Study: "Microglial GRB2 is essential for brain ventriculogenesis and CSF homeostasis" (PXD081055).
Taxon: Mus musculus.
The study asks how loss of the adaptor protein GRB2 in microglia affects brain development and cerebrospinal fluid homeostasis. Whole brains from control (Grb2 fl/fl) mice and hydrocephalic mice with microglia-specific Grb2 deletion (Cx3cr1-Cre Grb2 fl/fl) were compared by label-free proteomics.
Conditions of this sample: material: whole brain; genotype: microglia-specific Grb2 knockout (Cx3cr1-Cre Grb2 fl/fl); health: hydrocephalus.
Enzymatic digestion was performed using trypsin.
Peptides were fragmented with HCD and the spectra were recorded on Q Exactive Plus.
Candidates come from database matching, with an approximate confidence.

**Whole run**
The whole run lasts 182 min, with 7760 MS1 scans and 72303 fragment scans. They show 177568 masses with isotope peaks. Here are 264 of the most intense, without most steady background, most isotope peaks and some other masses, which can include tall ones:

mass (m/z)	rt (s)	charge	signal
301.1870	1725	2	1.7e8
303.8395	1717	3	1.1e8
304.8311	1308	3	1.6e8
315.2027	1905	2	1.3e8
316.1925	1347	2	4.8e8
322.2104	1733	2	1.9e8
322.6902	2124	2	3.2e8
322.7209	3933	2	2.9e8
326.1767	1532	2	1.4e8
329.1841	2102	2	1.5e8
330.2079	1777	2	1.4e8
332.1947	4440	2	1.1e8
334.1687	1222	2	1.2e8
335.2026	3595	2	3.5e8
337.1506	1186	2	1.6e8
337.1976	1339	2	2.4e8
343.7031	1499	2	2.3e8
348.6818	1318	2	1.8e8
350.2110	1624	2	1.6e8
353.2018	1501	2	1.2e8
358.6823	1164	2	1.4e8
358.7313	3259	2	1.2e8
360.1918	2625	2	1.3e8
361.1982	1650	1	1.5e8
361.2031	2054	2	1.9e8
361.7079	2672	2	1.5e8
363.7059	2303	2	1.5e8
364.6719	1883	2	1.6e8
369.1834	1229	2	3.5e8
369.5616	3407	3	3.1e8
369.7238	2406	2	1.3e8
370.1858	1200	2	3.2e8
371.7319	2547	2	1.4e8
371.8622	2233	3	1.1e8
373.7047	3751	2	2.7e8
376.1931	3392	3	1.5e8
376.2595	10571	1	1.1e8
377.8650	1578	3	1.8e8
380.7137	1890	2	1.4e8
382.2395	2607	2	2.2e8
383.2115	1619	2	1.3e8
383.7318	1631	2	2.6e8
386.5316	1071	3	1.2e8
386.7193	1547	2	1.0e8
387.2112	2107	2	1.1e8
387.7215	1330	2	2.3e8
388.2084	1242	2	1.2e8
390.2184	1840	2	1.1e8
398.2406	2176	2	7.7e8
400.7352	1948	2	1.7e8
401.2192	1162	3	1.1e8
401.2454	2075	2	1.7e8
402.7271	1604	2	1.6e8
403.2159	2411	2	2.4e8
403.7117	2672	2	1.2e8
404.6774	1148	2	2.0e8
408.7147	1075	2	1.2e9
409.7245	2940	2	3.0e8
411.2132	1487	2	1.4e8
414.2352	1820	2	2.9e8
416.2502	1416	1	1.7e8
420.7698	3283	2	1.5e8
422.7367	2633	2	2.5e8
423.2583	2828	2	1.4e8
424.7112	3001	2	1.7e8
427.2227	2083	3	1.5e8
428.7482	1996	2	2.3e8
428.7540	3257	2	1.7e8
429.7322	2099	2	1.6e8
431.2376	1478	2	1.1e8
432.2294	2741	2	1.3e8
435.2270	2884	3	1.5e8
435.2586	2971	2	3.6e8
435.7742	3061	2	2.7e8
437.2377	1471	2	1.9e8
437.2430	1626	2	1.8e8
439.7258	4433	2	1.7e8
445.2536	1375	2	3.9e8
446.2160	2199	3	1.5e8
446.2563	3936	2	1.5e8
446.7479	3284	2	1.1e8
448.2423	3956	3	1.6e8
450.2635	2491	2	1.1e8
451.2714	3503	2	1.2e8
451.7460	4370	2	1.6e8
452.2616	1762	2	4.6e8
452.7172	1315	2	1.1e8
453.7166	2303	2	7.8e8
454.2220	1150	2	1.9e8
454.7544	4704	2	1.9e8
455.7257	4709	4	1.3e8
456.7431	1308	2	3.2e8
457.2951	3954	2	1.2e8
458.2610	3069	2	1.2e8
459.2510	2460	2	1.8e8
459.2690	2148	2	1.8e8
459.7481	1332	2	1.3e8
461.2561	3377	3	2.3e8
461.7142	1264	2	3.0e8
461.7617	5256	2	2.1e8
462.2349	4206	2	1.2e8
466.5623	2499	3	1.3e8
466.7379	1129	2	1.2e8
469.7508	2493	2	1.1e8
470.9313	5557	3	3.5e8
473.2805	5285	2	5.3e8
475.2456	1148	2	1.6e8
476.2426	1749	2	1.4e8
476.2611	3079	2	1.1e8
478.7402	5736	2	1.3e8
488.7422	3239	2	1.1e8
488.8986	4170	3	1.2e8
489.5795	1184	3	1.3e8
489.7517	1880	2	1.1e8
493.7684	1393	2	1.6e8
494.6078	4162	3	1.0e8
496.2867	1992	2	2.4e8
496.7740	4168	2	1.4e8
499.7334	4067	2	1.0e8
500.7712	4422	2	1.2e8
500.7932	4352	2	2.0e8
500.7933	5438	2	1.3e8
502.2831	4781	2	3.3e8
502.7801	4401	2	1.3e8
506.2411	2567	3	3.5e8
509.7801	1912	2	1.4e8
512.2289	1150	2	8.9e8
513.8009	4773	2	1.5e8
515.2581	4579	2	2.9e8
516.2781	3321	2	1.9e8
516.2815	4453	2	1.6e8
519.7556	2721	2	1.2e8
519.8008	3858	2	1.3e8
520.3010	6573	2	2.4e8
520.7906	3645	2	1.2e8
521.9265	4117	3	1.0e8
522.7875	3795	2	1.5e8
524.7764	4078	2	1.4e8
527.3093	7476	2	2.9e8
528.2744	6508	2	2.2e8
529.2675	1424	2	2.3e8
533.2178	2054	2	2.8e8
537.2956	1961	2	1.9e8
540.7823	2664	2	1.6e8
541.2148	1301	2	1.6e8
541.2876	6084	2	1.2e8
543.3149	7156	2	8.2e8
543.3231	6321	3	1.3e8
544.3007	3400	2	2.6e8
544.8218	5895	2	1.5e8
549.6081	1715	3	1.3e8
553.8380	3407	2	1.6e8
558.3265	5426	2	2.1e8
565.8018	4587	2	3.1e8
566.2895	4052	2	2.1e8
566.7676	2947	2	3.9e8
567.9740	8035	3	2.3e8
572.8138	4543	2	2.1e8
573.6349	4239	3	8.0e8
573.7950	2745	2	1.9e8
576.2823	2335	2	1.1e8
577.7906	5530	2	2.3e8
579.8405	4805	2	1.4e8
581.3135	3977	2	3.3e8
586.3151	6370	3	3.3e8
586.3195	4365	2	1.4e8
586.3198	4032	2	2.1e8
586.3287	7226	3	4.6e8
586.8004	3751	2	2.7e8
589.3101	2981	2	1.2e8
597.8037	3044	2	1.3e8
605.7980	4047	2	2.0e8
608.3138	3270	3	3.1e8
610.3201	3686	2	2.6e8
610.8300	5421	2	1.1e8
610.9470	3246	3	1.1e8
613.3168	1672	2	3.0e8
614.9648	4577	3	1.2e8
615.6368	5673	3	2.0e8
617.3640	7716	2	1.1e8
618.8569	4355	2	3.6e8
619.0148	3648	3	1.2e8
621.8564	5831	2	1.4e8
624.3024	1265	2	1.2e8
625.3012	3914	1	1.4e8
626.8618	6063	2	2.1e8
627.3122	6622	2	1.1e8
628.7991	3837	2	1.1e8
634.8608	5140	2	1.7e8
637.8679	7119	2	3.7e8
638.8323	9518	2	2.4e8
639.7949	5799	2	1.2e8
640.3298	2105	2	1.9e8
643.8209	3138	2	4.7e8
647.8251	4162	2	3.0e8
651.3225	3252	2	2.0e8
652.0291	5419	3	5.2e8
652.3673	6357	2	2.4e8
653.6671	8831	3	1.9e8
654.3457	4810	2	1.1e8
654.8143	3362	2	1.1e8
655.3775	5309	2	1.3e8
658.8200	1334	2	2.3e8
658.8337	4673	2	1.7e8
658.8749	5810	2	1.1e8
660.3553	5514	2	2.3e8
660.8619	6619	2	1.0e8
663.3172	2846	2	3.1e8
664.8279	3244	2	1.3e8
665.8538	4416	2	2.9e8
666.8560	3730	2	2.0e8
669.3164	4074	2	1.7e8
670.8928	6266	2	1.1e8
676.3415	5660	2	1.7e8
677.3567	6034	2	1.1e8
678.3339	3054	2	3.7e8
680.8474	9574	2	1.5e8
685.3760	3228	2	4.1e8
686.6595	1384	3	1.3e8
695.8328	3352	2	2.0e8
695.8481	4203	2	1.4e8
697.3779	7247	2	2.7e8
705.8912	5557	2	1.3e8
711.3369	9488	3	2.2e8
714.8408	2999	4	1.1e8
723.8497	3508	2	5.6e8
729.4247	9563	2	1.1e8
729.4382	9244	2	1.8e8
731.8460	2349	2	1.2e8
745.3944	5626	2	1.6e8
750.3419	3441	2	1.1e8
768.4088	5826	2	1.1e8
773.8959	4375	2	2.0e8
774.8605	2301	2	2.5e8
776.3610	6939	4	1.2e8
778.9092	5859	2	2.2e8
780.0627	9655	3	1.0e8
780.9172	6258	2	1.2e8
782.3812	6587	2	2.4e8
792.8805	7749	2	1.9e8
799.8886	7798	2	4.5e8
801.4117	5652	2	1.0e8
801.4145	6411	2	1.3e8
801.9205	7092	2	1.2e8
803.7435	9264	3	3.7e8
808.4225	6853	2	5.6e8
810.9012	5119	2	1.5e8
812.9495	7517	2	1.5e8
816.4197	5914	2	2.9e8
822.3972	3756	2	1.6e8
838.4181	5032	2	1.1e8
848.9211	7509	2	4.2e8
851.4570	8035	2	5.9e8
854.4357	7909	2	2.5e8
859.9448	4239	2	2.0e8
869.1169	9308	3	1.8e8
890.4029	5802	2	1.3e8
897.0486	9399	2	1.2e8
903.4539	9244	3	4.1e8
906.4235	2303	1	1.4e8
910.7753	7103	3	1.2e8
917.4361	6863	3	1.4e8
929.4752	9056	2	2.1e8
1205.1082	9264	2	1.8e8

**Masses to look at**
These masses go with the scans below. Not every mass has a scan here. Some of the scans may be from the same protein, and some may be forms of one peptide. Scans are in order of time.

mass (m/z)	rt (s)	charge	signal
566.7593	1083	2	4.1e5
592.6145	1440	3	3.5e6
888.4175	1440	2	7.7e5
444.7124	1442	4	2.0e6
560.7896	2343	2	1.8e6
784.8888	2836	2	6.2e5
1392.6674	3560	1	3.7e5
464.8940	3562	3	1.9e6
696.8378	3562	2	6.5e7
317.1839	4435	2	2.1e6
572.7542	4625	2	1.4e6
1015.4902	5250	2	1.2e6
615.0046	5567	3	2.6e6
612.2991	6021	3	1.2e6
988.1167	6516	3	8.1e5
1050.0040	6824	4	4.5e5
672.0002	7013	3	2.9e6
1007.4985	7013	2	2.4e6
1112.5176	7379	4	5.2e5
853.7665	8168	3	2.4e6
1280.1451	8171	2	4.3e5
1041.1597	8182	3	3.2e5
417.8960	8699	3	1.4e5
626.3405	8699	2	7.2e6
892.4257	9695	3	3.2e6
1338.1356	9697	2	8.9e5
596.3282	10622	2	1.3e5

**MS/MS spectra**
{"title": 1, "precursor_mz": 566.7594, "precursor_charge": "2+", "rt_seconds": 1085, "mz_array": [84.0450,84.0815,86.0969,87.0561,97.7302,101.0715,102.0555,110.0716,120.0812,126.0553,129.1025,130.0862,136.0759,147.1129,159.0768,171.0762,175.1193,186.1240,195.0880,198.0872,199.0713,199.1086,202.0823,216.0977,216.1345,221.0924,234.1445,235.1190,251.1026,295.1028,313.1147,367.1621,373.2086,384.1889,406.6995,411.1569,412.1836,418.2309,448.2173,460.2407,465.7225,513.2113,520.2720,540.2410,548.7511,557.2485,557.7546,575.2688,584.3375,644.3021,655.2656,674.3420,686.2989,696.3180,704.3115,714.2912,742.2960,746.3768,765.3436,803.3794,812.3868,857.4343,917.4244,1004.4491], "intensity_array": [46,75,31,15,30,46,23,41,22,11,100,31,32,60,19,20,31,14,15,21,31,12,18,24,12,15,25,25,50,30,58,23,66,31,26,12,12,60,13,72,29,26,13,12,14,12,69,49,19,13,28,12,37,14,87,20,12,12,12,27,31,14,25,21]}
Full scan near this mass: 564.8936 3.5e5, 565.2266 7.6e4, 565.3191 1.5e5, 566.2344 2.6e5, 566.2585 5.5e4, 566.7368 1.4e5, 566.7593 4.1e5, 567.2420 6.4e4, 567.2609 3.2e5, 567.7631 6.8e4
Peptide matches:
  QSNVEDSPEK | 99%
Peak annotations:
  129.1025 y(1)-H2O
  704.3115 y(6)
  84.0815 K-NH3 immonium
  460.2407 y(4)
  557.7546 parent-H2O++
  373.2086 y(3)
  147.1129 y(1)
  313.1147 b(3)-NH3
  575.2688 y(5)
  84.0450 E-H2O immonium
  101.0715 a(1)
  686.2989 y(6)-H2O
  199.0713 b(2)-NH3
  130.0862 y(1)-NH3
  655.2656 b(6)-H2O
  803.3794 y(7)
  917.4244 y(8)
  216.0977 b(2)
  102.0555 E immonium
  198.0872 b(2)-H2O
  1004.4491 y(9)
  202.0823 internal-SN
  87.0561 N immonium
  412.1836 b(4)-NH3
  540.2410 b(5)-H2O
  742.2960 b(7)-H2O

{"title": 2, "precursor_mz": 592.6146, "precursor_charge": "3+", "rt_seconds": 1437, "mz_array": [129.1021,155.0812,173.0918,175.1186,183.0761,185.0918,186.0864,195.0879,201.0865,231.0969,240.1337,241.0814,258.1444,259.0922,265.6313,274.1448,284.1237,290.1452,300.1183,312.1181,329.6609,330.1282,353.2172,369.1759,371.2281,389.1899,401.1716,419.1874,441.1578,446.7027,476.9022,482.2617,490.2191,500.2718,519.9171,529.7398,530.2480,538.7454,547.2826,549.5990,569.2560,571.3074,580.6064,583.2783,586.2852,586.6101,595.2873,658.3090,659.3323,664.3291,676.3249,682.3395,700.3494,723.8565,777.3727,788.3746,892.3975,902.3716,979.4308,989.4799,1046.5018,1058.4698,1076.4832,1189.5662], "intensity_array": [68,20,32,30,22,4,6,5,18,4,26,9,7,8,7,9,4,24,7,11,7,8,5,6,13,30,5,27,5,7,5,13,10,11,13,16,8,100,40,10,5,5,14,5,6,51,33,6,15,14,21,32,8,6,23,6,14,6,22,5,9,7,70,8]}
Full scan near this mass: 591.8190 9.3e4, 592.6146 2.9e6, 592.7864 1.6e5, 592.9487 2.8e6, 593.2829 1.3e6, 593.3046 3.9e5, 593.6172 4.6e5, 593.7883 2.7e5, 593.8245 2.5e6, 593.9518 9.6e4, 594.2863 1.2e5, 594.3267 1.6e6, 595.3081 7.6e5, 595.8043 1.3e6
Peptide matches:
  EAEEKLPSDTEKEDR | 99%
Peak annotations:
  538.7454 y(9)++
  1076.4832 y(9)
  586.6101 parent-H2O+++
  547.2826 y(4)
  595.2873 y(10)++
  682.3395 b(6)-H2O
  173.0918 a(2)
  389.1899 y(6)++
  175.1186 y(1)
  419.1874 y(3)
  240.1337 internal-EK-H2O
  290.1452 y(2)
  777.3727 y(6)
  183.0761 b(2)-H2O
  979.4308 y(8)
  676.3249 y(5)
  201.0865 b(2)
  529.7398 y(9)-H2O++
  659.3323 y(11)++
  892.3975 y(7)
  371.2281 internal-EKL
  500.2718 internal-EEKL
  312.1181 b(3)-H2O
  490.2191 y(8)++
  549.5990 y(14)+++
  241.0814 internal-EE-H2O
  274.1448 y(4)++
  259.0922 internal-EE
  700.3494 b(6)
  330.1282 b(3)
  1189.5662 y(10)
  329.6609 y(5)-H2O++
  300.1183 internal-PSD
  1058.4698 y(9)-H2O
  446.7027 y(7)++
  265.6313 y(4)-NH3++
  258.1444 internal-EK
  658.3090 y(5)-H2O
  586.2852 y(10)-H2O++
  723.8565 y(12)++
  788.3746 y(13)++
  353.2172 internal-EKL-H2O
  569.2560 b(5)-H2O
  441.1578 b(4)-H2O
  231.0969 internal-TE
  185.0918 internal-PS

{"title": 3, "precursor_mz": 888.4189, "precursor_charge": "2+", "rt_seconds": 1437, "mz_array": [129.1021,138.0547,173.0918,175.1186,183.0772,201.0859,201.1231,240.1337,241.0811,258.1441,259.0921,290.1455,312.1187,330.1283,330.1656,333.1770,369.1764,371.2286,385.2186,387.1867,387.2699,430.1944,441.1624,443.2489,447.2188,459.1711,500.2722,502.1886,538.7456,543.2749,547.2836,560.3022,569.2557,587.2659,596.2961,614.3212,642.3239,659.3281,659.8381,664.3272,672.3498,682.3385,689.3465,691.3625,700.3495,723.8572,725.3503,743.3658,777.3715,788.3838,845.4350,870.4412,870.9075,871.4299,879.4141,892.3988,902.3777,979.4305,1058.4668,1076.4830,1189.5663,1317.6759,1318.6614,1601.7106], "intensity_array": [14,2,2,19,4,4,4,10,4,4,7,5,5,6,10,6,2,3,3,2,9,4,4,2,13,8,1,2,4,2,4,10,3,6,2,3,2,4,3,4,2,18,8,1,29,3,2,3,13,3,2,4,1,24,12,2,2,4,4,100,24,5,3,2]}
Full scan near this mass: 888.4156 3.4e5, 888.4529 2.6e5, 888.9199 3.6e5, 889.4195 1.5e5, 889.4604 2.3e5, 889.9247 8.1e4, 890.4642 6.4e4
Same neutral mass as scan 2, at another charge and at about the same time. The peaks in common include scan 2's y(7), y(8), y(9), y(9)++, y(10), y(11)++, y(12)++ and y(13)++.
Peptide matches:
  EAEEKLPSDTEKEDR | 99%
Peak annotations:
  1076.4830 y(9)
  700.3495 b(6)
  1189.5663 y(10)
  175.1186 y(1)
  682.3385 b(6)-H2O
  777.3715 y(6)
  879.4141 parent-H2O++
  240.1337 internal-EK-H2O
  459.1711 b(4)
  259.0921 internal-EE
  330.1283 b(3)
  587.2659 b(5)
  312.1187 b(3)-H2O
  290.1455 y(2)
  547.2836 y(4)
  258.1441 internal-EK
  201.0859 b(2)
  659.3281 y(11)++
  1058.4668 y(9)-H2O
  241.0811 internal-EE-H2O
  441.1624 b(4)-H2O
  979.4305 y(8)
  183.0772 b(2)-H2O
  538.7456 y(9)++
  788.3838 y(13)++
  723.8572 y(12)++
  371.2286 internal-EKL
  569.2557 b(5)-H2O
  672.3498 a(6)
  1601.7106 b(14)
  369.1764 internal-EEK-H2O
  892.3988 y(7)
  387.1867 internal-EEK
  173.0918 a(2)
  500.2722 internal-EEKL

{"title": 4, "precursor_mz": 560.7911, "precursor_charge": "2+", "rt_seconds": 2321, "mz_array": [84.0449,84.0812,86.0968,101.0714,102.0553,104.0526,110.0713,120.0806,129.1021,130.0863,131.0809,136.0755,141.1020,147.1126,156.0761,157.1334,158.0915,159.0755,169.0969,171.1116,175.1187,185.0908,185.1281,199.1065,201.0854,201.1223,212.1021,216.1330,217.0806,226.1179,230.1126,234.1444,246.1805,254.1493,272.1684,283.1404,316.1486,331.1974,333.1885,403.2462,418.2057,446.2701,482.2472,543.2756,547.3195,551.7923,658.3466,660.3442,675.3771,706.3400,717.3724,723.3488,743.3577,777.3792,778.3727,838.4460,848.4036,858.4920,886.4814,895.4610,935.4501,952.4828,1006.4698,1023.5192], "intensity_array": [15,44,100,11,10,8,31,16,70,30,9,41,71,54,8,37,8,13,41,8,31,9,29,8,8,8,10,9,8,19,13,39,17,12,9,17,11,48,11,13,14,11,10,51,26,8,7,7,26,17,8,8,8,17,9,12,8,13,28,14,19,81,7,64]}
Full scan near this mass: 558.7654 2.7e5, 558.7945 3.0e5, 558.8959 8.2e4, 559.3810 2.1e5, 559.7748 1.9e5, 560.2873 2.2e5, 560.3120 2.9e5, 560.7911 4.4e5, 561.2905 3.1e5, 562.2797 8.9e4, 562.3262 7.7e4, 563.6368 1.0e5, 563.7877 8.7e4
Peptide matches:
  PAGGYQTITGR | 99%
Peak annotations:
  86.0968 L/I immonium
  952.4828 y(9)
  141.1020 a(2)
  1023.5192 y(10)
  169.0969 b(2)
  136.0755 Y immonium
  175.1187 y(1)
  675.3771 y(6)
  547.3195 y(5)
  226.1179 b(3)
  935.4501 y(9)-NH3
  283.1404 b(4)
  84.0449 Q-NH3 immonium
  895.4610 y(8)
  159.0755 internal-TG
  230.1126 internal-QT
  838.4460 y(7)
  101.0714 Q immonium
  446.2701 y(4)
  333.1885 y(3)
  212.1021 internal-QT-H2O
  131.0809 internal-TG-CO
  158.0915 y(1)-NH3
  658.3466 y(6)-NH3

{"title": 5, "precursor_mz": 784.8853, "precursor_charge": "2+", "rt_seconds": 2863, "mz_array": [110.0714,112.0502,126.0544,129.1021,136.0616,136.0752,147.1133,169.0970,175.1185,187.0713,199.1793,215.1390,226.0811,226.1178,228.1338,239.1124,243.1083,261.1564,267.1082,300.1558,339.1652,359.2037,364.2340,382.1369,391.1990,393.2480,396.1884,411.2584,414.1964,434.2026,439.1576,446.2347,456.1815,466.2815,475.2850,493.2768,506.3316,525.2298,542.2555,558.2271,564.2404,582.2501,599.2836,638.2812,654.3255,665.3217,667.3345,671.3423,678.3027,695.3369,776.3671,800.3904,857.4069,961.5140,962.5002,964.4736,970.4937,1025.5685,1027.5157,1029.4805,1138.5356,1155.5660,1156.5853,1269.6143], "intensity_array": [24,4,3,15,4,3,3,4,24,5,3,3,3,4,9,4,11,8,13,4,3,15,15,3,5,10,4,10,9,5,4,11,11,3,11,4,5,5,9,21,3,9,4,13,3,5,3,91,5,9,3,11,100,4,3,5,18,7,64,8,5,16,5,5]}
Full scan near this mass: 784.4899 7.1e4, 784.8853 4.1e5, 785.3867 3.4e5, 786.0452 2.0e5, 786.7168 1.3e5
Peptide matches:
  ADLNQGIGEPQSPSR | 99%
Peak annotations:
  857.4069 y(8)
  671.3423 y(6)
  1027.5157 y(10)
  175.1185 y(1)
  970.4937 y(9)
  1155.5660 y(11)
  359.2037 y(3)
  446.2347 y(4)
  243.1083 internal-NQ
  800.3904 y(7)
  414.1964 b(4)
  695.3369 b(7)-NH3
  542.2555 b(5)
  582.2501 b(6)-NH3
  228.1338 internal-LN
  1138.5356 y(11)-NH3
  187.0713 b(2)
  525.2298 b(5)-NH3
  1269.6143 y(12)
  226.1178 internal-PQ
  396.1884 b(4)-H2O
  300.1558 b(3)
  599.2836 b(6)
  654.3255 y(6)-NH3
  776.3671 parent-NH3++

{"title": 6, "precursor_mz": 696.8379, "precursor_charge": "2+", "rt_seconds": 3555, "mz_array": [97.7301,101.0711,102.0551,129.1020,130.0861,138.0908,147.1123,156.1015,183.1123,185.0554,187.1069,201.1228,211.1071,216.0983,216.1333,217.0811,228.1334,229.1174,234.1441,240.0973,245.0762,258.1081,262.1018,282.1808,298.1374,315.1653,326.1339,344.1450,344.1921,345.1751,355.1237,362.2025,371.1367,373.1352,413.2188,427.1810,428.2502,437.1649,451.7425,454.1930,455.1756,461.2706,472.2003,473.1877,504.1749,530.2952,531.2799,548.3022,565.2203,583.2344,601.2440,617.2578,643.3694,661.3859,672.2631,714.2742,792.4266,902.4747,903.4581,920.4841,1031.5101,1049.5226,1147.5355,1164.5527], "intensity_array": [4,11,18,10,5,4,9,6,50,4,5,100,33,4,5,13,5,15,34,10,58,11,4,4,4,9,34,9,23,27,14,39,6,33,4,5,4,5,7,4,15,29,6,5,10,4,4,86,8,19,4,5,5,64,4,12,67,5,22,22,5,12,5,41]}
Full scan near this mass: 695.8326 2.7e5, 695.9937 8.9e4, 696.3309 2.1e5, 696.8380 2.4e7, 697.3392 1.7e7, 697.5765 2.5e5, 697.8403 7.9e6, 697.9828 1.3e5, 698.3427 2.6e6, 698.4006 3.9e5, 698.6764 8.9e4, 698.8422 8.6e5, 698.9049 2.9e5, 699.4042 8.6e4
Peptide matches:
  EVDEQMLSVQSK | 99%
Peak annotations:
  201.1228 a(2)
  548.3022 y(5)
  792.4266 y(7)
  661.3859 y(6)
  245.0762 internal-DE
  1164.5527 y(10)
  362.2025 y(3)
  326.1339 b(3)-H2O
  234.1441 y(2)
  211.1071 b(2)-H2O
  373.1352 internal-DEQ
  461.2706 y(4)
  345.1751 y(3)-NH3
  344.1921 y(3)-H2O
  903.4581 y(8)-NH3
  920.4841 y(8)
  583.2344 b(5)-H2O
  102.0551 a(1)
  229.1174 b(2)
  455.1756 b(4)-H2O
  355.1237 internal-DEQ-H2O
  217.0811 internal-DE-CO
  1049.5226 y(9)
  714.2742 b(6)-H2O
  101.0711 Q immonium
  258.1081 internal-EQ
  129.1020 y(1)-H2O
  240.0973 internal-EQ-H2O
  504.1749 internal-DEQM
  315.1653 internal-SVQ
  344.1450 b(3)
  147.1123 y(1)
  451.7425 y(8)-H2O++
  472.2003 internal-VDEQ
  902.4747 y(8)-H2O
  228.1334 internal-VQ
  216.1333 y(2)-H2O
  473.1877 b(4)
  1031.5101 y(9)-H2O
  130.0861 y(1)-NH3
  643.3694 y(6)-H2O
  1147.5355 y(10)-NH3
  187.1069 internal-SV
  216.0983 internal-QS
  531.2799 y(5)-NH3
  601.2440 b(5)
  530.2952 y(5)-H2O
  428.2502 internal-LSVQ

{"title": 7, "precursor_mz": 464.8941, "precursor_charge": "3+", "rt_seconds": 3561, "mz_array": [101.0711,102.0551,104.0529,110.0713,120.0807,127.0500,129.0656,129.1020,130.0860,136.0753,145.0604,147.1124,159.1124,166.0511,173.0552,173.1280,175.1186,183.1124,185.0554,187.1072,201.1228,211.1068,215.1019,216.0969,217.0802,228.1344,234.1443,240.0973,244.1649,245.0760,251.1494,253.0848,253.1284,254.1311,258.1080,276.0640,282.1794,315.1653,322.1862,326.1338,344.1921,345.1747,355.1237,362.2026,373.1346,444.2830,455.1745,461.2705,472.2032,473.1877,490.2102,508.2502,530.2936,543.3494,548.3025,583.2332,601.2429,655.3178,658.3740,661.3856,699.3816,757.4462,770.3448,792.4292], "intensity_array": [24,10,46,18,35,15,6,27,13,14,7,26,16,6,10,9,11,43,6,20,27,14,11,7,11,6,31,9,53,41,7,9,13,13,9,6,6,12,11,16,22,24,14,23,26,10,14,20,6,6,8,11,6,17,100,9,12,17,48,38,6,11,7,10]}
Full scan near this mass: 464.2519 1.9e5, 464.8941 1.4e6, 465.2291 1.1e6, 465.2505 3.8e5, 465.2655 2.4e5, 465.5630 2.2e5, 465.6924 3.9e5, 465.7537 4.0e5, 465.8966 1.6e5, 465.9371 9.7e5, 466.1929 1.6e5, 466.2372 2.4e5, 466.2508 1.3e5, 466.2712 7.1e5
The same neutral mass as scan 6, at another charge and at about the same time. Recurring here: that scan's b(5), y(1), y(2), y(3), y(4), y(5), y(6) and y(7).
Peptide matches:
  EVDEQMLSVQSK | 99%
Peak annotations:
  548.3025 y(5)
  104.0529 M immonium
  245.0760 internal-DE
  661.3856 y(6)
  234.1443 y(2)
  129.1020 y(1)-H2O
  201.1228 a(2)
  147.1124 y(1)
  373.1346 internal-DEQ
  101.0711 Q immonium
  345.1747 y(3)-NH3
  362.2026 y(3)
  344.1921 y(3)-H2O
  187.1072 internal-SV
  461.2705 y(4)
  326.1338 b(3)-H2O
  159.1124 internal-SV-CO
  211.1068 b(2)-H2O
  355.1237 internal-DEQ-H2O
  455.1745 b(4)-H2O
  130.0860 y(1)-NH3
  601.2429 b(5)
  315.1653 internal-SVQ
  217.0802 internal-DE-CO
  215.1019 internal-VD
  102.0551 a(1)
  792.4292 y(7)
  240.0973 internal-EQ-H2O
  258.1080 internal-EQ
  583.2332 b(5)-H2O
  216.0969 internal-QS
  228.1344 internal-VQ
  472.2032 internal-VDEQ
  530.2936 y(5)-H2O
  473.1877 b(4)

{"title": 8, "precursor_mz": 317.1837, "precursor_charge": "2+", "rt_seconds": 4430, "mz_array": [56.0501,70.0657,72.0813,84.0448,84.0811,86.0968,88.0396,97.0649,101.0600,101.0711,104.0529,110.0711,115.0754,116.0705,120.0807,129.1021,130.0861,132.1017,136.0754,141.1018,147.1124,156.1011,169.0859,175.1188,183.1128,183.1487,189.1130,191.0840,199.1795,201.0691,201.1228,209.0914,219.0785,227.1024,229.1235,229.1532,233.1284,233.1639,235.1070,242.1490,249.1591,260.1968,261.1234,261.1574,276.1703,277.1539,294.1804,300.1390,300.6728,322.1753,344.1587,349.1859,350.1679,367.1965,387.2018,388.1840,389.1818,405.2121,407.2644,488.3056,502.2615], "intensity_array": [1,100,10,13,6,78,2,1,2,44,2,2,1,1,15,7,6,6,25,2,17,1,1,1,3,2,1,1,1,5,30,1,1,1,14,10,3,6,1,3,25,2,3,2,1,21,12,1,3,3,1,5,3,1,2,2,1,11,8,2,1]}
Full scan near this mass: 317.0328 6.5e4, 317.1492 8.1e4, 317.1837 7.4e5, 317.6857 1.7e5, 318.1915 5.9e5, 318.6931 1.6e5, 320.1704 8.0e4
Peptide matches: unknown

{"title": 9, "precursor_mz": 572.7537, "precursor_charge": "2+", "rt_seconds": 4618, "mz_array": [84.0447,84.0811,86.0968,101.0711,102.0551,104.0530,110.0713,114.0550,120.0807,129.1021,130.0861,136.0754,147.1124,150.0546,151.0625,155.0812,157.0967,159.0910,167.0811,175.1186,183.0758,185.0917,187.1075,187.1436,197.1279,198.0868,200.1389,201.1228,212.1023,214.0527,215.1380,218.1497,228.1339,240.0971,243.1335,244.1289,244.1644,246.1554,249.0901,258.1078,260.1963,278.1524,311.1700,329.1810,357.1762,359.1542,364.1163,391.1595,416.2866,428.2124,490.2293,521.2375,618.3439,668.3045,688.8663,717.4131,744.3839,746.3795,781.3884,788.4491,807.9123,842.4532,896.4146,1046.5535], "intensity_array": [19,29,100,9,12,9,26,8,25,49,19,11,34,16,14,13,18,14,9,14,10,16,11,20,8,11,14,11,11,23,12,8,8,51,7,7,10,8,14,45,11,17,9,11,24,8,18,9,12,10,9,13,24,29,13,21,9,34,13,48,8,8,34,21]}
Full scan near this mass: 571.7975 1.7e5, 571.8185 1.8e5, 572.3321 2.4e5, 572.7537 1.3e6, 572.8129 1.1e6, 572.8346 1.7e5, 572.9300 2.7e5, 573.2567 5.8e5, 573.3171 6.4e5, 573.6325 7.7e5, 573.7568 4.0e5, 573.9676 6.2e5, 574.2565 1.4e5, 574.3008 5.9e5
Peptide matches:
  TM[Oxidation]DIFNEMK | 99%
Peak annotations:
  86.0968 L/I immonium
  129.1021 y(1)-H2O
  147.1124 y(1)
  896.4146 y(7)
  668.3045 y(5)
  84.0811 K-NH3 immonium
  120.0807 F immonium
  130.0861 y(1)-NH3
  84.0447 E-H2O immonium
  364.1163 b(3)
  278.1524 y(2)
  185.0917 b(2)-CH4SO
  249.0901 b(2)
  781.3884 y(6)
  521.2375 y(4)
  102.0551 E immonium
  391.1595 internal-FNE
  104.0530 M immonium
  490.2293 internal-DIFN

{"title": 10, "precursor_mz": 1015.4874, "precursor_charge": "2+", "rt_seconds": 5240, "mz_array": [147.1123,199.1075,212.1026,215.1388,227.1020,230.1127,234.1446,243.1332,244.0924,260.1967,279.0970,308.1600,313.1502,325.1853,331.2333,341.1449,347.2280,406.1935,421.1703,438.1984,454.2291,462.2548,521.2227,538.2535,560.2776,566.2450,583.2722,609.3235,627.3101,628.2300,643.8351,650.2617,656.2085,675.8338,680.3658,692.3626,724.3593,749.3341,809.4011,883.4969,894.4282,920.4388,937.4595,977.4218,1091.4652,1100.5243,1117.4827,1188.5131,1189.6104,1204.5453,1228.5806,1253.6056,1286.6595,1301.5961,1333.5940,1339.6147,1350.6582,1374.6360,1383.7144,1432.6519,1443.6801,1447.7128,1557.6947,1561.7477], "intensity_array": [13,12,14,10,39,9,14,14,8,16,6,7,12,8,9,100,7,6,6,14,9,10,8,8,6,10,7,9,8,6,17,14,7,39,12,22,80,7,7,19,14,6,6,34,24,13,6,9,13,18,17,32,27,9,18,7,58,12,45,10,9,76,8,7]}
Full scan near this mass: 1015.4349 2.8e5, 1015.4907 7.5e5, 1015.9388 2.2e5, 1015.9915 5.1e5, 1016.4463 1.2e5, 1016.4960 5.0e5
Peptide matches:
  LEPENPPPYEEAM[Oxidation]SVALK | 90%
Peak annotations:
  341.1449 internal-PEN
  724.3593 y(13)++
  1447.7128 y(13)
  1350.6582 y(12)
  1383.7144 y(13)-CH4SO
  675.8338 y(12)++
  1253.6056 y(11)
  1286.6595 y(12)-CH4SO
  692.3626 y(13)-CH4SO++
  643.8351 y(12)-CH4SO++
  260.1967 y(2)
  438.1984 internal-PENP
  243.1332 b(2)
  894.4282 y(16)++
  147.1123 y(1)
  1189.6104 y(11)-CH4SO
  215.1388 a(2)
  566.2450 b(5)-NH3
  331.2333 y(3)
  627.3101 y(11)++
  583.2722 b(5)
  1561.7477 y(14)
Likely also present: QTIENSQGAYQEAFDISK (2+, m/z 1014.98): b(2) 230.1127, y(2) 234.1446, y(3) 347.2280, y(4) 462.2548, y(5) 609.3235, y(7) 809.4011, y(8) 937.4595, y(9) 1100.5243, y(11) 1228.5806, y(13) 1443.6801

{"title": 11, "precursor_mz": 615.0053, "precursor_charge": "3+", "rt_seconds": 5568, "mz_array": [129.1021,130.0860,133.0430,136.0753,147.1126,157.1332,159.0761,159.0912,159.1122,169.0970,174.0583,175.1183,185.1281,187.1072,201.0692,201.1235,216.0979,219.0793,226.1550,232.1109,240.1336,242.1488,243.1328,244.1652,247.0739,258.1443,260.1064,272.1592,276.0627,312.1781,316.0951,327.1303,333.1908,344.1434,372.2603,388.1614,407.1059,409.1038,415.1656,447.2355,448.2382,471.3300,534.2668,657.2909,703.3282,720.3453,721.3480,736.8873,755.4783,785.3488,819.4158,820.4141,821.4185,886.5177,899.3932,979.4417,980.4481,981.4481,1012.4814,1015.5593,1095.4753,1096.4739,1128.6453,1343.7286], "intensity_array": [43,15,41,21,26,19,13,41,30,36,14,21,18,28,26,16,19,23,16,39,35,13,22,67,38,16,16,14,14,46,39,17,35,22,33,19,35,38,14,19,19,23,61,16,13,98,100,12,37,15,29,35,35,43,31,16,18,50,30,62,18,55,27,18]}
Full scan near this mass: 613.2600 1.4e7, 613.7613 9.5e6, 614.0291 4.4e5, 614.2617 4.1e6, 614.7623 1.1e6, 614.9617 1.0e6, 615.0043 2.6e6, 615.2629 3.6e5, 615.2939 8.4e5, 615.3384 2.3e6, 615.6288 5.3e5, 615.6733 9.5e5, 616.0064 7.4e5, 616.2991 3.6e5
Peptide matches:
  VSALESQIEMGNIVKPK | 99%
Peak annotations:
  244.1652 y(2)
  1015.5593 y(9)
  886.5177 y(8)
  129.1021 y(1)-H2O
  755.4783 y(7)
  169.0970 b(2)-H2O
  240.1336 b(3)-H2O
  372.2603 y(3)
  159.1122 a(2)
  187.1072 b(2)
  1128.6453 y(10)
  147.1126 y(1)
  471.3300 y(4)
  1343.7286 y(12)
  258.1443 b(3)
  226.1550 y(2)-H2O
  130.0860 y(1)-NH3
  272.1592 internal-SAL
  736.8873 y(13)++

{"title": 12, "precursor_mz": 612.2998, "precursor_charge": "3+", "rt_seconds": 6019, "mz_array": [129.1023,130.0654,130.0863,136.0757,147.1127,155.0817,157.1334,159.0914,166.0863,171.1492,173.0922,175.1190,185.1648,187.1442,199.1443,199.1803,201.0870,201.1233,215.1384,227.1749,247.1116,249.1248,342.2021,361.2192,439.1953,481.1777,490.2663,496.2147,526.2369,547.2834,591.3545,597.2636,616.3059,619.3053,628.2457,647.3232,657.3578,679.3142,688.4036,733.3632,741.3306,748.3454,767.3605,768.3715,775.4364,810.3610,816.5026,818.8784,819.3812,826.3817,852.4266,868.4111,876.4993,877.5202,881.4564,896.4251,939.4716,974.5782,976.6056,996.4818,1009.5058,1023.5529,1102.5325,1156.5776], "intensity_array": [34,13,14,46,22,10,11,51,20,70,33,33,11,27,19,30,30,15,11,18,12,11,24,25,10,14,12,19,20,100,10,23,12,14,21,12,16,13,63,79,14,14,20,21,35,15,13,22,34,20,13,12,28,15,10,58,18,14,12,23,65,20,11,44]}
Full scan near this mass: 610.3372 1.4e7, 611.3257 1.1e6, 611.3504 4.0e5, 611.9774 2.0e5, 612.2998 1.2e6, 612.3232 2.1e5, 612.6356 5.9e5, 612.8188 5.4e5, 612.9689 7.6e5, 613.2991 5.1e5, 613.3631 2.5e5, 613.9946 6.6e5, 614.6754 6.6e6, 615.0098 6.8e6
Peptide matches:
  VVNNDHFLYWGEVSR | 99%
Peak annotations:
  547.2834 y(5)
  733.3632 y(6)
  171.1492 a(2)
  1009.5058 y(8)
  896.4251 y(7)
  159.0914 W immonium
  136.0757 Y immonium
  1156.5776 y(9)
  819.3812 y(13)++ iso1
  175.1190 y(1)
  361.2192 y(3)
  818.8784 y(13)++
  826.3817 b(7)
  199.1443 b(2)
  939.4716 b(8)
  810.3610 y(13)-NH3++
  481.1777 internal-NNDH
  679.3142 b(6)
  647.3232 y(10)++
  868.4111 y(14)++
  490.2663 y(4)
  1102.5325 b(9)

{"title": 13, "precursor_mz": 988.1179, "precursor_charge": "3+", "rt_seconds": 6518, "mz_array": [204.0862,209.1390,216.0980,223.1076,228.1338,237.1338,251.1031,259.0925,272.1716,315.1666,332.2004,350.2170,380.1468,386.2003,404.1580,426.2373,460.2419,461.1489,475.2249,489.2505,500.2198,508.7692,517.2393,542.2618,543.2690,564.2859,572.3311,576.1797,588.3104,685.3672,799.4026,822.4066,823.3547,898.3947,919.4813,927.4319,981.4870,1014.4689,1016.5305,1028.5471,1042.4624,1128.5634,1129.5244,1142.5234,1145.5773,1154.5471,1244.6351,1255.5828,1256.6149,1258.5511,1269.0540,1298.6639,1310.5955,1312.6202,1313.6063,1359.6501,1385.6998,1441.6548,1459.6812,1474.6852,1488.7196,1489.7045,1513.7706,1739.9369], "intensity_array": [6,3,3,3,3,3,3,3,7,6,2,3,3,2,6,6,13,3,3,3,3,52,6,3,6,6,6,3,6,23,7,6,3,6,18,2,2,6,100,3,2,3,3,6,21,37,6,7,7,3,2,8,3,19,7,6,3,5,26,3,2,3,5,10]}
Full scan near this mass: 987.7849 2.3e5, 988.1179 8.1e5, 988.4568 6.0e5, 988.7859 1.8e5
Peptide matches:
  AGSPLC[Carbamidomethyl]NSNLQDSEEDVEPPSYHLFR isolated at M+1 | 90%
Peak annotations:
  1016.5305 y(8)
  508.7692 y(8)++
  1145.5773 y(9)
  919.4813 y(7)
  460.2419 y(7)++
  1244.6351 y(10)
  564.2859 y(9)-H2O++
  572.3311 y(4)
  1359.6501 y(11)
  315.1666 internal-SNL
  426.2373 b(5)
  1142.5234 b(11)
  1014.4689 b(10)
  216.0980 b(3)
  223.1076 internal-SY-CO
  461.1489 internal-DSEE
  1128.5634 y(9)-NH3
  251.1031 internal-SY
  259.0925 internal-EE
  228.1338 internal-NL
  1488.7196 y(12)

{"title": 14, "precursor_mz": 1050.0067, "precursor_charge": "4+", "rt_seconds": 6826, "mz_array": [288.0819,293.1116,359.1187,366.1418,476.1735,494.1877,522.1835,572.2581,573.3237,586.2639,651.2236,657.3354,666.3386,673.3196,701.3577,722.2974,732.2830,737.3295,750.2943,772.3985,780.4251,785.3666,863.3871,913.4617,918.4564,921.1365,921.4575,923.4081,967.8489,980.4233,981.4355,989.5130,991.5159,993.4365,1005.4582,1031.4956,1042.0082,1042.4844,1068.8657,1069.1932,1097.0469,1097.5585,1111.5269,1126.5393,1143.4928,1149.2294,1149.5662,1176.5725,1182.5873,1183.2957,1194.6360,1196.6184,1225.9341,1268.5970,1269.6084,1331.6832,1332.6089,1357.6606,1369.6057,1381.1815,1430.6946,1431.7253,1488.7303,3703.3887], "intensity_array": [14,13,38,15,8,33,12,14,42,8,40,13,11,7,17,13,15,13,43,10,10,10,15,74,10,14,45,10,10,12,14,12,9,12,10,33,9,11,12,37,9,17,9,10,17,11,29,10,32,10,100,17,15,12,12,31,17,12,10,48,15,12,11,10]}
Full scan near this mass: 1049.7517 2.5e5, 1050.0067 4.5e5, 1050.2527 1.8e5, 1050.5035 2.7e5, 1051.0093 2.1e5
Peptide matches:
  AGDDYEVLELDDVPKENTSGSSSLDQVHPALPNEPTVEK isolated at M+2 | 90%
Peak annotations:
  1194.6360 y(11)
  913.4617 y(8)
  1381.1815 y(26)++
  750.2943 b(7)
  573.3237 y(5)
  651.2236 b(6)
  359.1187 b(4)
  494.1877 a(5)
  1331.6832 y(12)
  1149.5662 y(32)+++ iso1
  732.2830 b(7)-H2O
  863.3871 b(8)
  1430.6946 y(27)++
  921.1365 y(26)+++
  288.0819 internal-GDD
  657.3354 y(12)-H2O++
  293.1116 internal-YE
  722.2974 a(7)
  522.1835 b(5)
  993.4365 b(18)-H2O++
  1268.5970 y(24)++
  666.3386 y(12)++
  1149.2294 y(32)+++
  1111.5269 y(31)+++

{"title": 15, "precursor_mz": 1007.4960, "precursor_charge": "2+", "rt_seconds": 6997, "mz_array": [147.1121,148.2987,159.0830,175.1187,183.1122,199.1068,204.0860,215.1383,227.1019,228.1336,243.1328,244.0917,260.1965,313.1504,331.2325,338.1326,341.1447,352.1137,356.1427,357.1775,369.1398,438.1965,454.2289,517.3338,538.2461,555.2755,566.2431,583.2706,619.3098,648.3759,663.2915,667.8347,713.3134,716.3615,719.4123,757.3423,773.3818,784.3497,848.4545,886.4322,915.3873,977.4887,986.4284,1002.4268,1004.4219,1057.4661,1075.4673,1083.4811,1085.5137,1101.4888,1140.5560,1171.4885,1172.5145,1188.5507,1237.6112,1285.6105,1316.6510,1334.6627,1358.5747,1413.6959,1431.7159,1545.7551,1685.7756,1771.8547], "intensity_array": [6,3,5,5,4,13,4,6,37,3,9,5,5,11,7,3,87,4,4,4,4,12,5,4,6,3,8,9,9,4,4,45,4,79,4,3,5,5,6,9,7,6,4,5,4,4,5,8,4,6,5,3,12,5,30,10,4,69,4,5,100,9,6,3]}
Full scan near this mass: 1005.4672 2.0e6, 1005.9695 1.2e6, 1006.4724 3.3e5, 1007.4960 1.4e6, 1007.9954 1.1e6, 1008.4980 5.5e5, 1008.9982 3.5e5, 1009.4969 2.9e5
Relative to scan 10, this peptide measures about 15.98 Da lighter. Shared peaks include scan 10's b(2), b(5), y(1), y(2) and y(3). Moved by the same mass, divided by the ion's charge: that scan's y(11) to 1237.6112, y(11)++ to 619.3098, y(12) to 1334.6627, y(12)++ to 667.8347, y(13) to 1431.7159.
Peptide matches:
  LEPENPPPYEEAMSVALK | 99%
Peak annotations:
  1431.7159 y(13)
  341.1447 internal-PEN
  716.3615 y(13)++
  1334.6627 y(12)
  667.8347 y(12)++
  227.1019 internal-EP
  1237.6112 y(11)
  199.1068 internal-EP-CO
  438.1965 internal-PENP
  243.1328 b(2)
  886.4322 y(16)++
  619.3098 y(11)++
  1545.7551 y(14)
  583.2706 b(5)
  566.2431 b(5)-NH3
  331.2325 y(3)
  848.4545 y(8)
  977.4887 y(9)
  215.1383 a(2)
  147.1121 y(1)
  260.1965 y(2)
  244.0917 internal-EN
  1140.5560 y(10)
  1413.6959 y(13)-H2O
  773.3818 y(14)++
  517.3338 y(5)
  648.3759 y(6)
  719.4123 y(7)
  356.1427 internal-EPE
  713.3134 internal-PPPYEE
  663.2915 b(6)-NH3
  1316.6510 y(12)-H2O
  338.1326 internal-EPE-H2O
  1771.8547 y(16)
  555.2755 a(5)

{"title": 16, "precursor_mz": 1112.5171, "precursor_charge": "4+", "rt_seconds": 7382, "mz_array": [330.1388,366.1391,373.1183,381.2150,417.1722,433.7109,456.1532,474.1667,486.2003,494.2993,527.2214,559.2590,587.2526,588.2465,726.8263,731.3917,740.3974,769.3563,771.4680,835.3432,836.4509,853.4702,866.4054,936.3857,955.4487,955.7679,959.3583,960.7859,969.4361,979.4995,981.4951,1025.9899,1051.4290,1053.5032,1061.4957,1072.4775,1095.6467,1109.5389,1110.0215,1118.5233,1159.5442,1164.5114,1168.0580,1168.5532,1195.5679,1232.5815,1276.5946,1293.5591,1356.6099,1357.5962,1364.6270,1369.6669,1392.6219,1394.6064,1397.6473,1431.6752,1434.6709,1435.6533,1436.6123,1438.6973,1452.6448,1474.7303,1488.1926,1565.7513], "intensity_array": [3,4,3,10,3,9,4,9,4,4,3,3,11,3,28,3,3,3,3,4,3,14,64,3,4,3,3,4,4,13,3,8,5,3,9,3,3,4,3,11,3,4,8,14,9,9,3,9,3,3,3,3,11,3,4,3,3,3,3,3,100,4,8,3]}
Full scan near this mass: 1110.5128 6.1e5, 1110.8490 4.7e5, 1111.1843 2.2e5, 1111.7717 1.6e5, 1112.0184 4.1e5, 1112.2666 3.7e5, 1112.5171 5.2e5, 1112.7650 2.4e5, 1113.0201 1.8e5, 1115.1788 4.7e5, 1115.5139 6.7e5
Peptide matches:
  DDSPKEYTDLEVSNKSEIANVQSGANSLPC[Carbamidomethyl]SELPC[Carbamidomethyl]DLSFK isolated at M+3 | 50%
  DDSPKEYTDLEVSNKSEIANVQ[Deamidated]SGANSLPC[Carbamidomethyl]SELPC[Carbamidomethyl]DLSFK isolated at M+2 | 15%
  DDSPKEYTDLEVSNKSEIANVQSGAN[Deamidated]SLPC[Carbamidomethyl]SELPC[Carbamidomethyl]DLSFK isolated at M+2 | 10%
  DDSPKEYTDLEVSNKSEIAN[Deamidated]VQSGANSLPC[Carbamidomethyl]SELPC[Carbamidomethyl]DLSFK isolated at M+2 | 5%
A deamidated peptide is hard to tell from a heavier isotope of the unmodified one.
Peak annotations, taking the likeliest candidate:
  1452.6448 y(12)
  866.4054 y(7)
  726.8263 y(12)++
  1168.5532 b(21)++ iso1
  979.4995 y(8)
  1392.6219 b(12)
  587.2526 internal-PC[Carbamidomethyl]SEL
  1118.5233 b(20)++
  381.2150 y(3)
  1195.5679 y(10)
  433.7109 y(7)++
  474.1667 internal-PC[Carbamidomethyl]SE
  1061.4957 b(19)++
  1293.5591 b(11)
  1025.9899 b(18)++
  1488.1926 b(28)-NH3++
  1168.0580 b(21)++
  1051.4290 b(9)
  1164.5114 b(10)
  486.2003 internal-LPC[Carbamidomethyl]D
  969.4361 b(17)++
  494.2993 y(4)
  835.3432 b(7)
  1565.7513 y(13)
  1159.5442 b(21)-NH3++
  1431.6752 b(27)-NH3++
  936.3857 b(8)
  1110.0215 b(20)-NH3++
  1364.6270 a(12)
  769.3563 y(6)
  373.1183 internal-PC[Carbamidomethyl]D

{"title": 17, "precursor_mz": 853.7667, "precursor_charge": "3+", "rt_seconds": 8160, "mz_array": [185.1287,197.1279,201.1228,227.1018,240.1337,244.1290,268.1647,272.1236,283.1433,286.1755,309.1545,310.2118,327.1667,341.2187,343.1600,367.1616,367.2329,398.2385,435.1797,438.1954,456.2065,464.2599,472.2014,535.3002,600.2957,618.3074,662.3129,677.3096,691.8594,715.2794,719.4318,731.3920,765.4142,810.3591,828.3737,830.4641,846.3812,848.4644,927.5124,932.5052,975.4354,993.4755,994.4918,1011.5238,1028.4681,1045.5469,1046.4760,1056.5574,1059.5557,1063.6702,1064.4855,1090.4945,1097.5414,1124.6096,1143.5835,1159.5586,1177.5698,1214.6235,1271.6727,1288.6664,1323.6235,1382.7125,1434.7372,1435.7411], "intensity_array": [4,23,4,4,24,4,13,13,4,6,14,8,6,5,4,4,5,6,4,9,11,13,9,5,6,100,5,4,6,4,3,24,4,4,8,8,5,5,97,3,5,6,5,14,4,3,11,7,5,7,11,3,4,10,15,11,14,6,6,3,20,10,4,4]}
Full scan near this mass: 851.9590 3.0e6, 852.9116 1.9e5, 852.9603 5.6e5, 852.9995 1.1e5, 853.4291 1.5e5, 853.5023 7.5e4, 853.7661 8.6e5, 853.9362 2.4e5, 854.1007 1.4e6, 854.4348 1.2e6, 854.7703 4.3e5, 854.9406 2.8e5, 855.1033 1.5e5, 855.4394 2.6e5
Peptide matches:
  GSGSVDETLFALPAASEPVIPSSAEK | 90%
Peak annotations:
  618.3074 y(6)
  927.5124 y(9)
  240.1337 internal-PAA
  731.3920 y(7)
  197.1279 internal-PV
  1143.5835 y(11)
  1177.5698 b(12)
  272.1236 internal-PSS
  464.2599 y(9)++
  456.2065 internal-PAASE
  1046.4760 b(11)-H2O
  1159.5586 b(12)-H2O
  1064.4855 b(11)
  1382.7125 y(14)
  472.2014 internal-PSSAE
  828.3737 b(9)-H2O
  830.4641 y(8)
  310.2118 internal-PVI
  1056.5574 y(10)
  1214.6235 y(12)
  600.2957 y(6)-H2O
  327.1667 internal-PAAS
  691.8594 y(14)++
  975.4354 b(10)-H2O
  846.3812 b(9)
  185.1287 internal-AL
  227.1018 internal-EP
  343.1600 internal-PSSA
  244.1290 internal-GSV

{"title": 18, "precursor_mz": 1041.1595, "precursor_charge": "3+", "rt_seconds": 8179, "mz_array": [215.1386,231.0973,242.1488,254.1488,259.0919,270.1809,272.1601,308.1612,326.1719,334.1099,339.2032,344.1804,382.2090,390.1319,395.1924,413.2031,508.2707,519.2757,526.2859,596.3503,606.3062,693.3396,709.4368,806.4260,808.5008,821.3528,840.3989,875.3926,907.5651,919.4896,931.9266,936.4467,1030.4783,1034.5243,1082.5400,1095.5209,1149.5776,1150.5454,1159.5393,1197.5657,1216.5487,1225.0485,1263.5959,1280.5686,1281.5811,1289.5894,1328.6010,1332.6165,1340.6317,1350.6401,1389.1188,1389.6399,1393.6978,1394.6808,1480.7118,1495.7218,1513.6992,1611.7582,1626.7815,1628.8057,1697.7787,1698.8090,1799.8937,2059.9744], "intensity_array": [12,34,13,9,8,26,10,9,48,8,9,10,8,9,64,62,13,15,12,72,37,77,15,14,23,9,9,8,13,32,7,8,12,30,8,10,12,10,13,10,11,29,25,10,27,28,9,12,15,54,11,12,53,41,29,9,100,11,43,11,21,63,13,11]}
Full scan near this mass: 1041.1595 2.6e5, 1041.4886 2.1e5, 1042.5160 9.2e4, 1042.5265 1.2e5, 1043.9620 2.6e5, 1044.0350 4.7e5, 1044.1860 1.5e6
Peptide matches:
  ETISLQMEEFNTAIYSNDDLLSSKEDK isolated at M+1 | 90%
  ETISLQ[Deamidated]MEEFNTAIYSNDDLLSSKEDK | 10%
A deamidated peptide is hard to tell from a heavier isotope of the unmodified one.
Peak annotations, taking the likeliest candidate:
  1513.6992 y(13)
  693.3396 y(6)
  413.2031 b(4)-H2O
  1350.6401 y(12)
  326.1719 b(3)-H2O
  1626.7815 y(14)
  606.3062 y(5)
  231.0973 b(2)
  1034.5243 y(9)
  1225.0485 y(21)++
  1263.5959 y(11)
  519.2757 y(4)
  806.4260 y(7)
  1159.5393 y(20)++
  242.1488 internal-LQ
  526.2859 b(5)-H2O
  1149.5776 y(10)
  1332.6165 y(12)-H2O
  1030.4783 y(18)++
  215.1386 internal-TI
  2059.9744 y(18)
  1216.5487 y(21)-NH3++
  1389.1188 y(24)++
  1150.5454 y(20)-H2O++
  1280.5686 y(22)-NH3++
  344.1804 b(3)
  840.3989 y(15)-H2O++
  390.1319 internal-MEE
  259.0919 internal-EE

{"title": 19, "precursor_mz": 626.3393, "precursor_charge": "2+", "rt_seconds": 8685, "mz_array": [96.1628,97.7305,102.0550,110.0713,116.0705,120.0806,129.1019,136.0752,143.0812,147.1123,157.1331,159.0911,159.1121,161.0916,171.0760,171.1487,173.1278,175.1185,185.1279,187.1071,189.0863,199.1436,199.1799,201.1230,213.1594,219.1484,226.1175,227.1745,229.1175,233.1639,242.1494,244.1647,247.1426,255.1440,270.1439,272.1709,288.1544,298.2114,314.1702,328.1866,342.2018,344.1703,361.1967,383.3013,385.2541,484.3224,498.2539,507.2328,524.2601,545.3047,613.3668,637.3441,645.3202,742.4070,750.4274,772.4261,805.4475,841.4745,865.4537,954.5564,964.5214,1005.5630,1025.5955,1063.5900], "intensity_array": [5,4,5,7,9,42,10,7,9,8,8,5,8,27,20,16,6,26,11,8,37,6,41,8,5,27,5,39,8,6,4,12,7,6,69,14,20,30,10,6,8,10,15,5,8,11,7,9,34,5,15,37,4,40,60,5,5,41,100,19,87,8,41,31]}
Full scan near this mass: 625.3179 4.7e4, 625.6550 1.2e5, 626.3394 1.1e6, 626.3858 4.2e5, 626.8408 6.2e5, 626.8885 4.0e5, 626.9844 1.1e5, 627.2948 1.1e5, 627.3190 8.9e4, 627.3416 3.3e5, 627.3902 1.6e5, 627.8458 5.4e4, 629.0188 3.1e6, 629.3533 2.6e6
Peptide matches:
  TSVVDLLYWR | 99%
Peak annotations:
  865.4537 y(6)
  964.5214 y(7)
  270.1439 b(3)-H2O
  750.4274 y(5)
  189.0863 b(2)
  637.3441 y(4)
  524.2601 y(3)
  1063.5900 y(8)
  161.0916 a(2)
  175.1185 y(1)
  288.1544 b(3)
  171.0760 b(2)-H2O
  171.1487 internal-VV-CO
  361.1967 y(2)
  314.1702 internal-VVD
  344.1703 y(2)-NH3
  507.2328 y(3)-NH3
  187.1071 internal-SV
  201.1230 internal-DL-CO
  229.1175 internal-DL
  342.2018 internal-DLL
  159.1121 internal-SV-CO
  136.0752 Y immonium
  328.1866 internal-VDL
  199.1436 internal-VV
  159.0911 W immonium
Likely also present: LLALVEEVLPR (2+, m/z 626.39): b(2) 227.1745, y(2) 272.1709, b(3) 298.2114, y(3) 385.2541, y(4) 484.3224, y(5) 613.3668, y(6) 742.4070, y(7) 841.4745, y(8) 954.5564, y(9) 1025.5955

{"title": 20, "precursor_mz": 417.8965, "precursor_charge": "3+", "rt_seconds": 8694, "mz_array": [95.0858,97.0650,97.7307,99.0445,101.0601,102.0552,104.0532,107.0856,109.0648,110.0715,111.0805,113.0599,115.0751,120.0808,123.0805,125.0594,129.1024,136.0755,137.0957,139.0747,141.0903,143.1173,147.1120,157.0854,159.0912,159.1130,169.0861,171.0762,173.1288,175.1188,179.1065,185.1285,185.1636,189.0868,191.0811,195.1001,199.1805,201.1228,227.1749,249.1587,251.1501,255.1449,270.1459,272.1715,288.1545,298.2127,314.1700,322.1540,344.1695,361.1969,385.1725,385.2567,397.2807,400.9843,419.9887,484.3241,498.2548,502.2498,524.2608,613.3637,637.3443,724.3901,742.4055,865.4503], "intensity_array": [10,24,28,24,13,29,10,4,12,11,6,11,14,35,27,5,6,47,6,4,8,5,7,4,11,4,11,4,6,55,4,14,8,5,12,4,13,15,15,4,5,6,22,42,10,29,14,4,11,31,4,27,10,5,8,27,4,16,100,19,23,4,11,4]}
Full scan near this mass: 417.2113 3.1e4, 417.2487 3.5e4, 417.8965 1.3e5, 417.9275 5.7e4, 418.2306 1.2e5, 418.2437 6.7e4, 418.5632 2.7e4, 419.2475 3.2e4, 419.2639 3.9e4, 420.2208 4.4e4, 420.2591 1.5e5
The same neutral mass as scan 19, in a different charge state and at about the same time. The peaks in common include that scan's b(2), b(3), y(1), y(2), y(3), y(4) and y(6).
Peptide matches:
  TSVVDLLYWR | 99%
Peak annotations:
  524.2608 y(3)
  175.1188 y(1)
  136.0755 Y immonium
  361.1969 y(2)
  637.3443 y(4)
  270.1459 b(3)-H2O
  502.2498 b(5)
  314.1700 internal-VVD
  344.1695 y(2)-NH3
  159.0912 W immonium
  288.1545 b(3)
  189.0868 b(2)
  171.0762 b(2)-H2O
  865.4503 y(6)

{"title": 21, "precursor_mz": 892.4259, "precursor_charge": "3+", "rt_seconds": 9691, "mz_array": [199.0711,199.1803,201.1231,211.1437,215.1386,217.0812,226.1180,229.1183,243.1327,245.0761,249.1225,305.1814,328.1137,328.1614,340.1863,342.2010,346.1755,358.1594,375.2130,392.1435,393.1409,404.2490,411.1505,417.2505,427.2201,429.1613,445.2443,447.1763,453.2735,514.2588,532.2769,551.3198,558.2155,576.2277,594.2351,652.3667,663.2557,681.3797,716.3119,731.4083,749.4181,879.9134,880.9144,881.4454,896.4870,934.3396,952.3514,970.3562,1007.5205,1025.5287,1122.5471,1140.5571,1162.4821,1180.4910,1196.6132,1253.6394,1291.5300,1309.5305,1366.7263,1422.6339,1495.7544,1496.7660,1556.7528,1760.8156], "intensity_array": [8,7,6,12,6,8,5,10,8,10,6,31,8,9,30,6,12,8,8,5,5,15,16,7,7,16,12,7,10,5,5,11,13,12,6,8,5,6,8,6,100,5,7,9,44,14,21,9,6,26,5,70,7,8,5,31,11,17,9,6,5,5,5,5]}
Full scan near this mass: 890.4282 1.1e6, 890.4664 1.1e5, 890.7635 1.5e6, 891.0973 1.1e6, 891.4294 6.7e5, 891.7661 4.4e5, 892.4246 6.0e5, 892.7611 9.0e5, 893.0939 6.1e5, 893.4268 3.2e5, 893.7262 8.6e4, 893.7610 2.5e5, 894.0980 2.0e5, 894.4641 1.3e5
Peptide matches:
  ESETFSDSSPIEIIDEFPTFVSAK | 99%
Peak annotations:
  749.4181 y(7)
  1140.5571 y(10)
  896.4870 y(8)
  1253.6394 y(11)
  305.1814 y(3)
  340.1863 internal-PIE
  1025.5287 y(9)
  952.3514 b(9)-H2O
  1309.5305 b(12)
  429.1613 b(4)-H2O
  404.2490 y(4)
  211.1437 internal-PI
  346.1755 internal-FPT
  576.2277 b(5)-H2O
  445.2443 internal-PTFV
  551.3198 y(5)
  1291.5300 b(12)-H2O
  453.2735 internal-PIEI
  245.0761 internal-DE
  229.1183 internal-ID
  970.3562 b(9)
  1366.7263 y(12)
  358.1594 internal-IDE
  375.2130 y(7)++
  243.1327 internal-IE
  199.0711 b(2)-H2O
  652.3667 y(6)
  217.0812 b(2)
  328.1137 b(3)-H2O
  1180.4910 b(11)
  1162.4821 b(11)-H2O
  447.1763 b(4)
  427.2201 internal-SPIE
  1007.5205 y(9)-H2O
  681.3797 internal-PIEIID
  215.1386 internal-IE-CO
  201.1231 y(2)-NH3
  594.2351 b(5)
  731.4083 y(7)-H2O
  342.2010 internal-IID
  249.1225 internal-TF
  1422.6339 b(13)
  663.2557 b(6)-H2O
  1122.5471 y(10)-H2O
  532.2769 internal-PTFVS
  1495.7544 y(13)
  1496.7660 y(13) iso1
  392.1435 internal-DEF

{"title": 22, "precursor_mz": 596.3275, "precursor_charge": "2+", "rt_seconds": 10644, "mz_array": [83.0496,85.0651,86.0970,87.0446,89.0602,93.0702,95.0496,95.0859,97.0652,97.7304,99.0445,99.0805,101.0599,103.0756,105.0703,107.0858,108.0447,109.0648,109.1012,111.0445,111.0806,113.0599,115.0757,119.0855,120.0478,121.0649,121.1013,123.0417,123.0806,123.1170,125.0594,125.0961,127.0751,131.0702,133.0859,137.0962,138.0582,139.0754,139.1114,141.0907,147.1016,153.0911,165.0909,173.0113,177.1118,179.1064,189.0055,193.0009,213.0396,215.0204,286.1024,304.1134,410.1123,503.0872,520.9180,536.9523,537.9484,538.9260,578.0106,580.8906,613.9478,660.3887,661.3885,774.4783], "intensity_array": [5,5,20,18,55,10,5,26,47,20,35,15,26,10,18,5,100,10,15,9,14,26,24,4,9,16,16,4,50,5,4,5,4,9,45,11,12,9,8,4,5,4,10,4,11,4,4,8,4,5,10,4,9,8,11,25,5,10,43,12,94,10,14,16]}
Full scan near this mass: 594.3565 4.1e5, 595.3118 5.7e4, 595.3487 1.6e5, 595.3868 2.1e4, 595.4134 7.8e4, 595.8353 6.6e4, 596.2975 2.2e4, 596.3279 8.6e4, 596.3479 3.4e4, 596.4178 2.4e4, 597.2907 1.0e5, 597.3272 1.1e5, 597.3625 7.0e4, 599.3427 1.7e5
Peptide matches:
  ATDELASKLSR isolated at M+1 | 30%
Peak annotations:
  86.0970 L/I immonium
  774.4783 y(7)
  661.3885 y(6)

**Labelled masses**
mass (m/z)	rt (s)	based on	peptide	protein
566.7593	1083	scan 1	QSNVEDSPEK	Shank2
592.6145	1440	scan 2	EAEEKLPSDTEKEDR	Rtn4
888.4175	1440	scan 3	EAEEKLPSDTEKEDR	Rtn4
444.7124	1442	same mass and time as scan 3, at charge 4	EAEEKLPSDTEKEDR	Rtn4
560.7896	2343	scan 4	PAGGYQTITGR	Pja2
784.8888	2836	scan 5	ADLNQGIGEPQSPSR	Efhd2
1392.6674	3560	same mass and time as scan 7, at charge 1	EVDEQMLSVQSK	Tubb4a
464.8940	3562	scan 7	EVDEQMLSVQSK	Tubb4a
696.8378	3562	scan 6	EVDEQMLSVQSK	Tubb4a
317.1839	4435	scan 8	unknown	-
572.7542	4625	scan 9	TM[Oxidation]DIFNEMK	Rtn4
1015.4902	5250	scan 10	LEPENPPPYEEAM[Oxidation]SVALK	Rtn4
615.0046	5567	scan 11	VSALESQIEMGNIVKPK	Rtn4
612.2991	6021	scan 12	VVNNDHFLYWGEVSR	Arhgap35
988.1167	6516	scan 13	AGSPLC[Carbamidomethyl]NSNLQDSEEDVEPPSYHLFR isolated at M+1	Arhgap35
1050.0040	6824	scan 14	AGDDYEVLELDDVPKENTSGSSSLDQVHPALPNEPTVEK isolated at M+2	Pja2
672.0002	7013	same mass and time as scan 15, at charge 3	LEPENPPPYEEAMSVALK	Rtn4
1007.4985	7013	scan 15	LEPENPPPYEEAMSVALK	Rtn4
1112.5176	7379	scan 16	DDSPKEYTDLEVSNKSEIANVQSGANSLPC[Carbamidomethyl]SELPC[Carbamidomethyl]DLSFK isolated at M+3 (uncertain)	Rtn4
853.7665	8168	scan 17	GSGSVDETLFALPAASEPVIPSSAEK	Rtn4
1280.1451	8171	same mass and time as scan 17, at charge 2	GSGSVDETLFALPAASEPVIPSSAEK	Rtn4
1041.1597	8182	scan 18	ETISLQMEEFNTAIYSNDDLLSSKEDK isolated at M+1	Rtn4
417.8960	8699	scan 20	TSVVDLLYWR	Rtn4
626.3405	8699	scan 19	TSVVDLLYWR	Rtn4
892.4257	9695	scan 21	ESETFSDSSPIEIIDEFPTFVSAK	Rtn4
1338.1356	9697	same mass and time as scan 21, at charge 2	ESETFSDSSPIEIIDEFPTFVSAK	Rtn4
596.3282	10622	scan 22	ATDELASKLSR isolated at M+1 (only a guess)	Efhd2, if the peptide is right

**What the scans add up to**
- Scans 2, 3, 9, 10, 11, 15, 16, 17, 18, 19, 20 and 21: 9 peptides of Reticulon-4 (Rtn4, Q99P72). These scans cover residues 164-189, 348-356, 630-647, 802-828, 831-894, 925-941, 946-960 and 973-982 of its 1162 residues.
- Scans 4 and 14: 2 peptides of E3 ubiquitin-protein ligase Praja-2 (Pja2, Q80U04). These scans cover residues 24-34 and 59-97 of its 707 residues.
- Scans 12 and 13: 2 peptides of Rho GTPase-activating protein 35 (Arhgap35, Q91YM2). These scans cover residues 67-81 and 973-998 of its 1499 residues.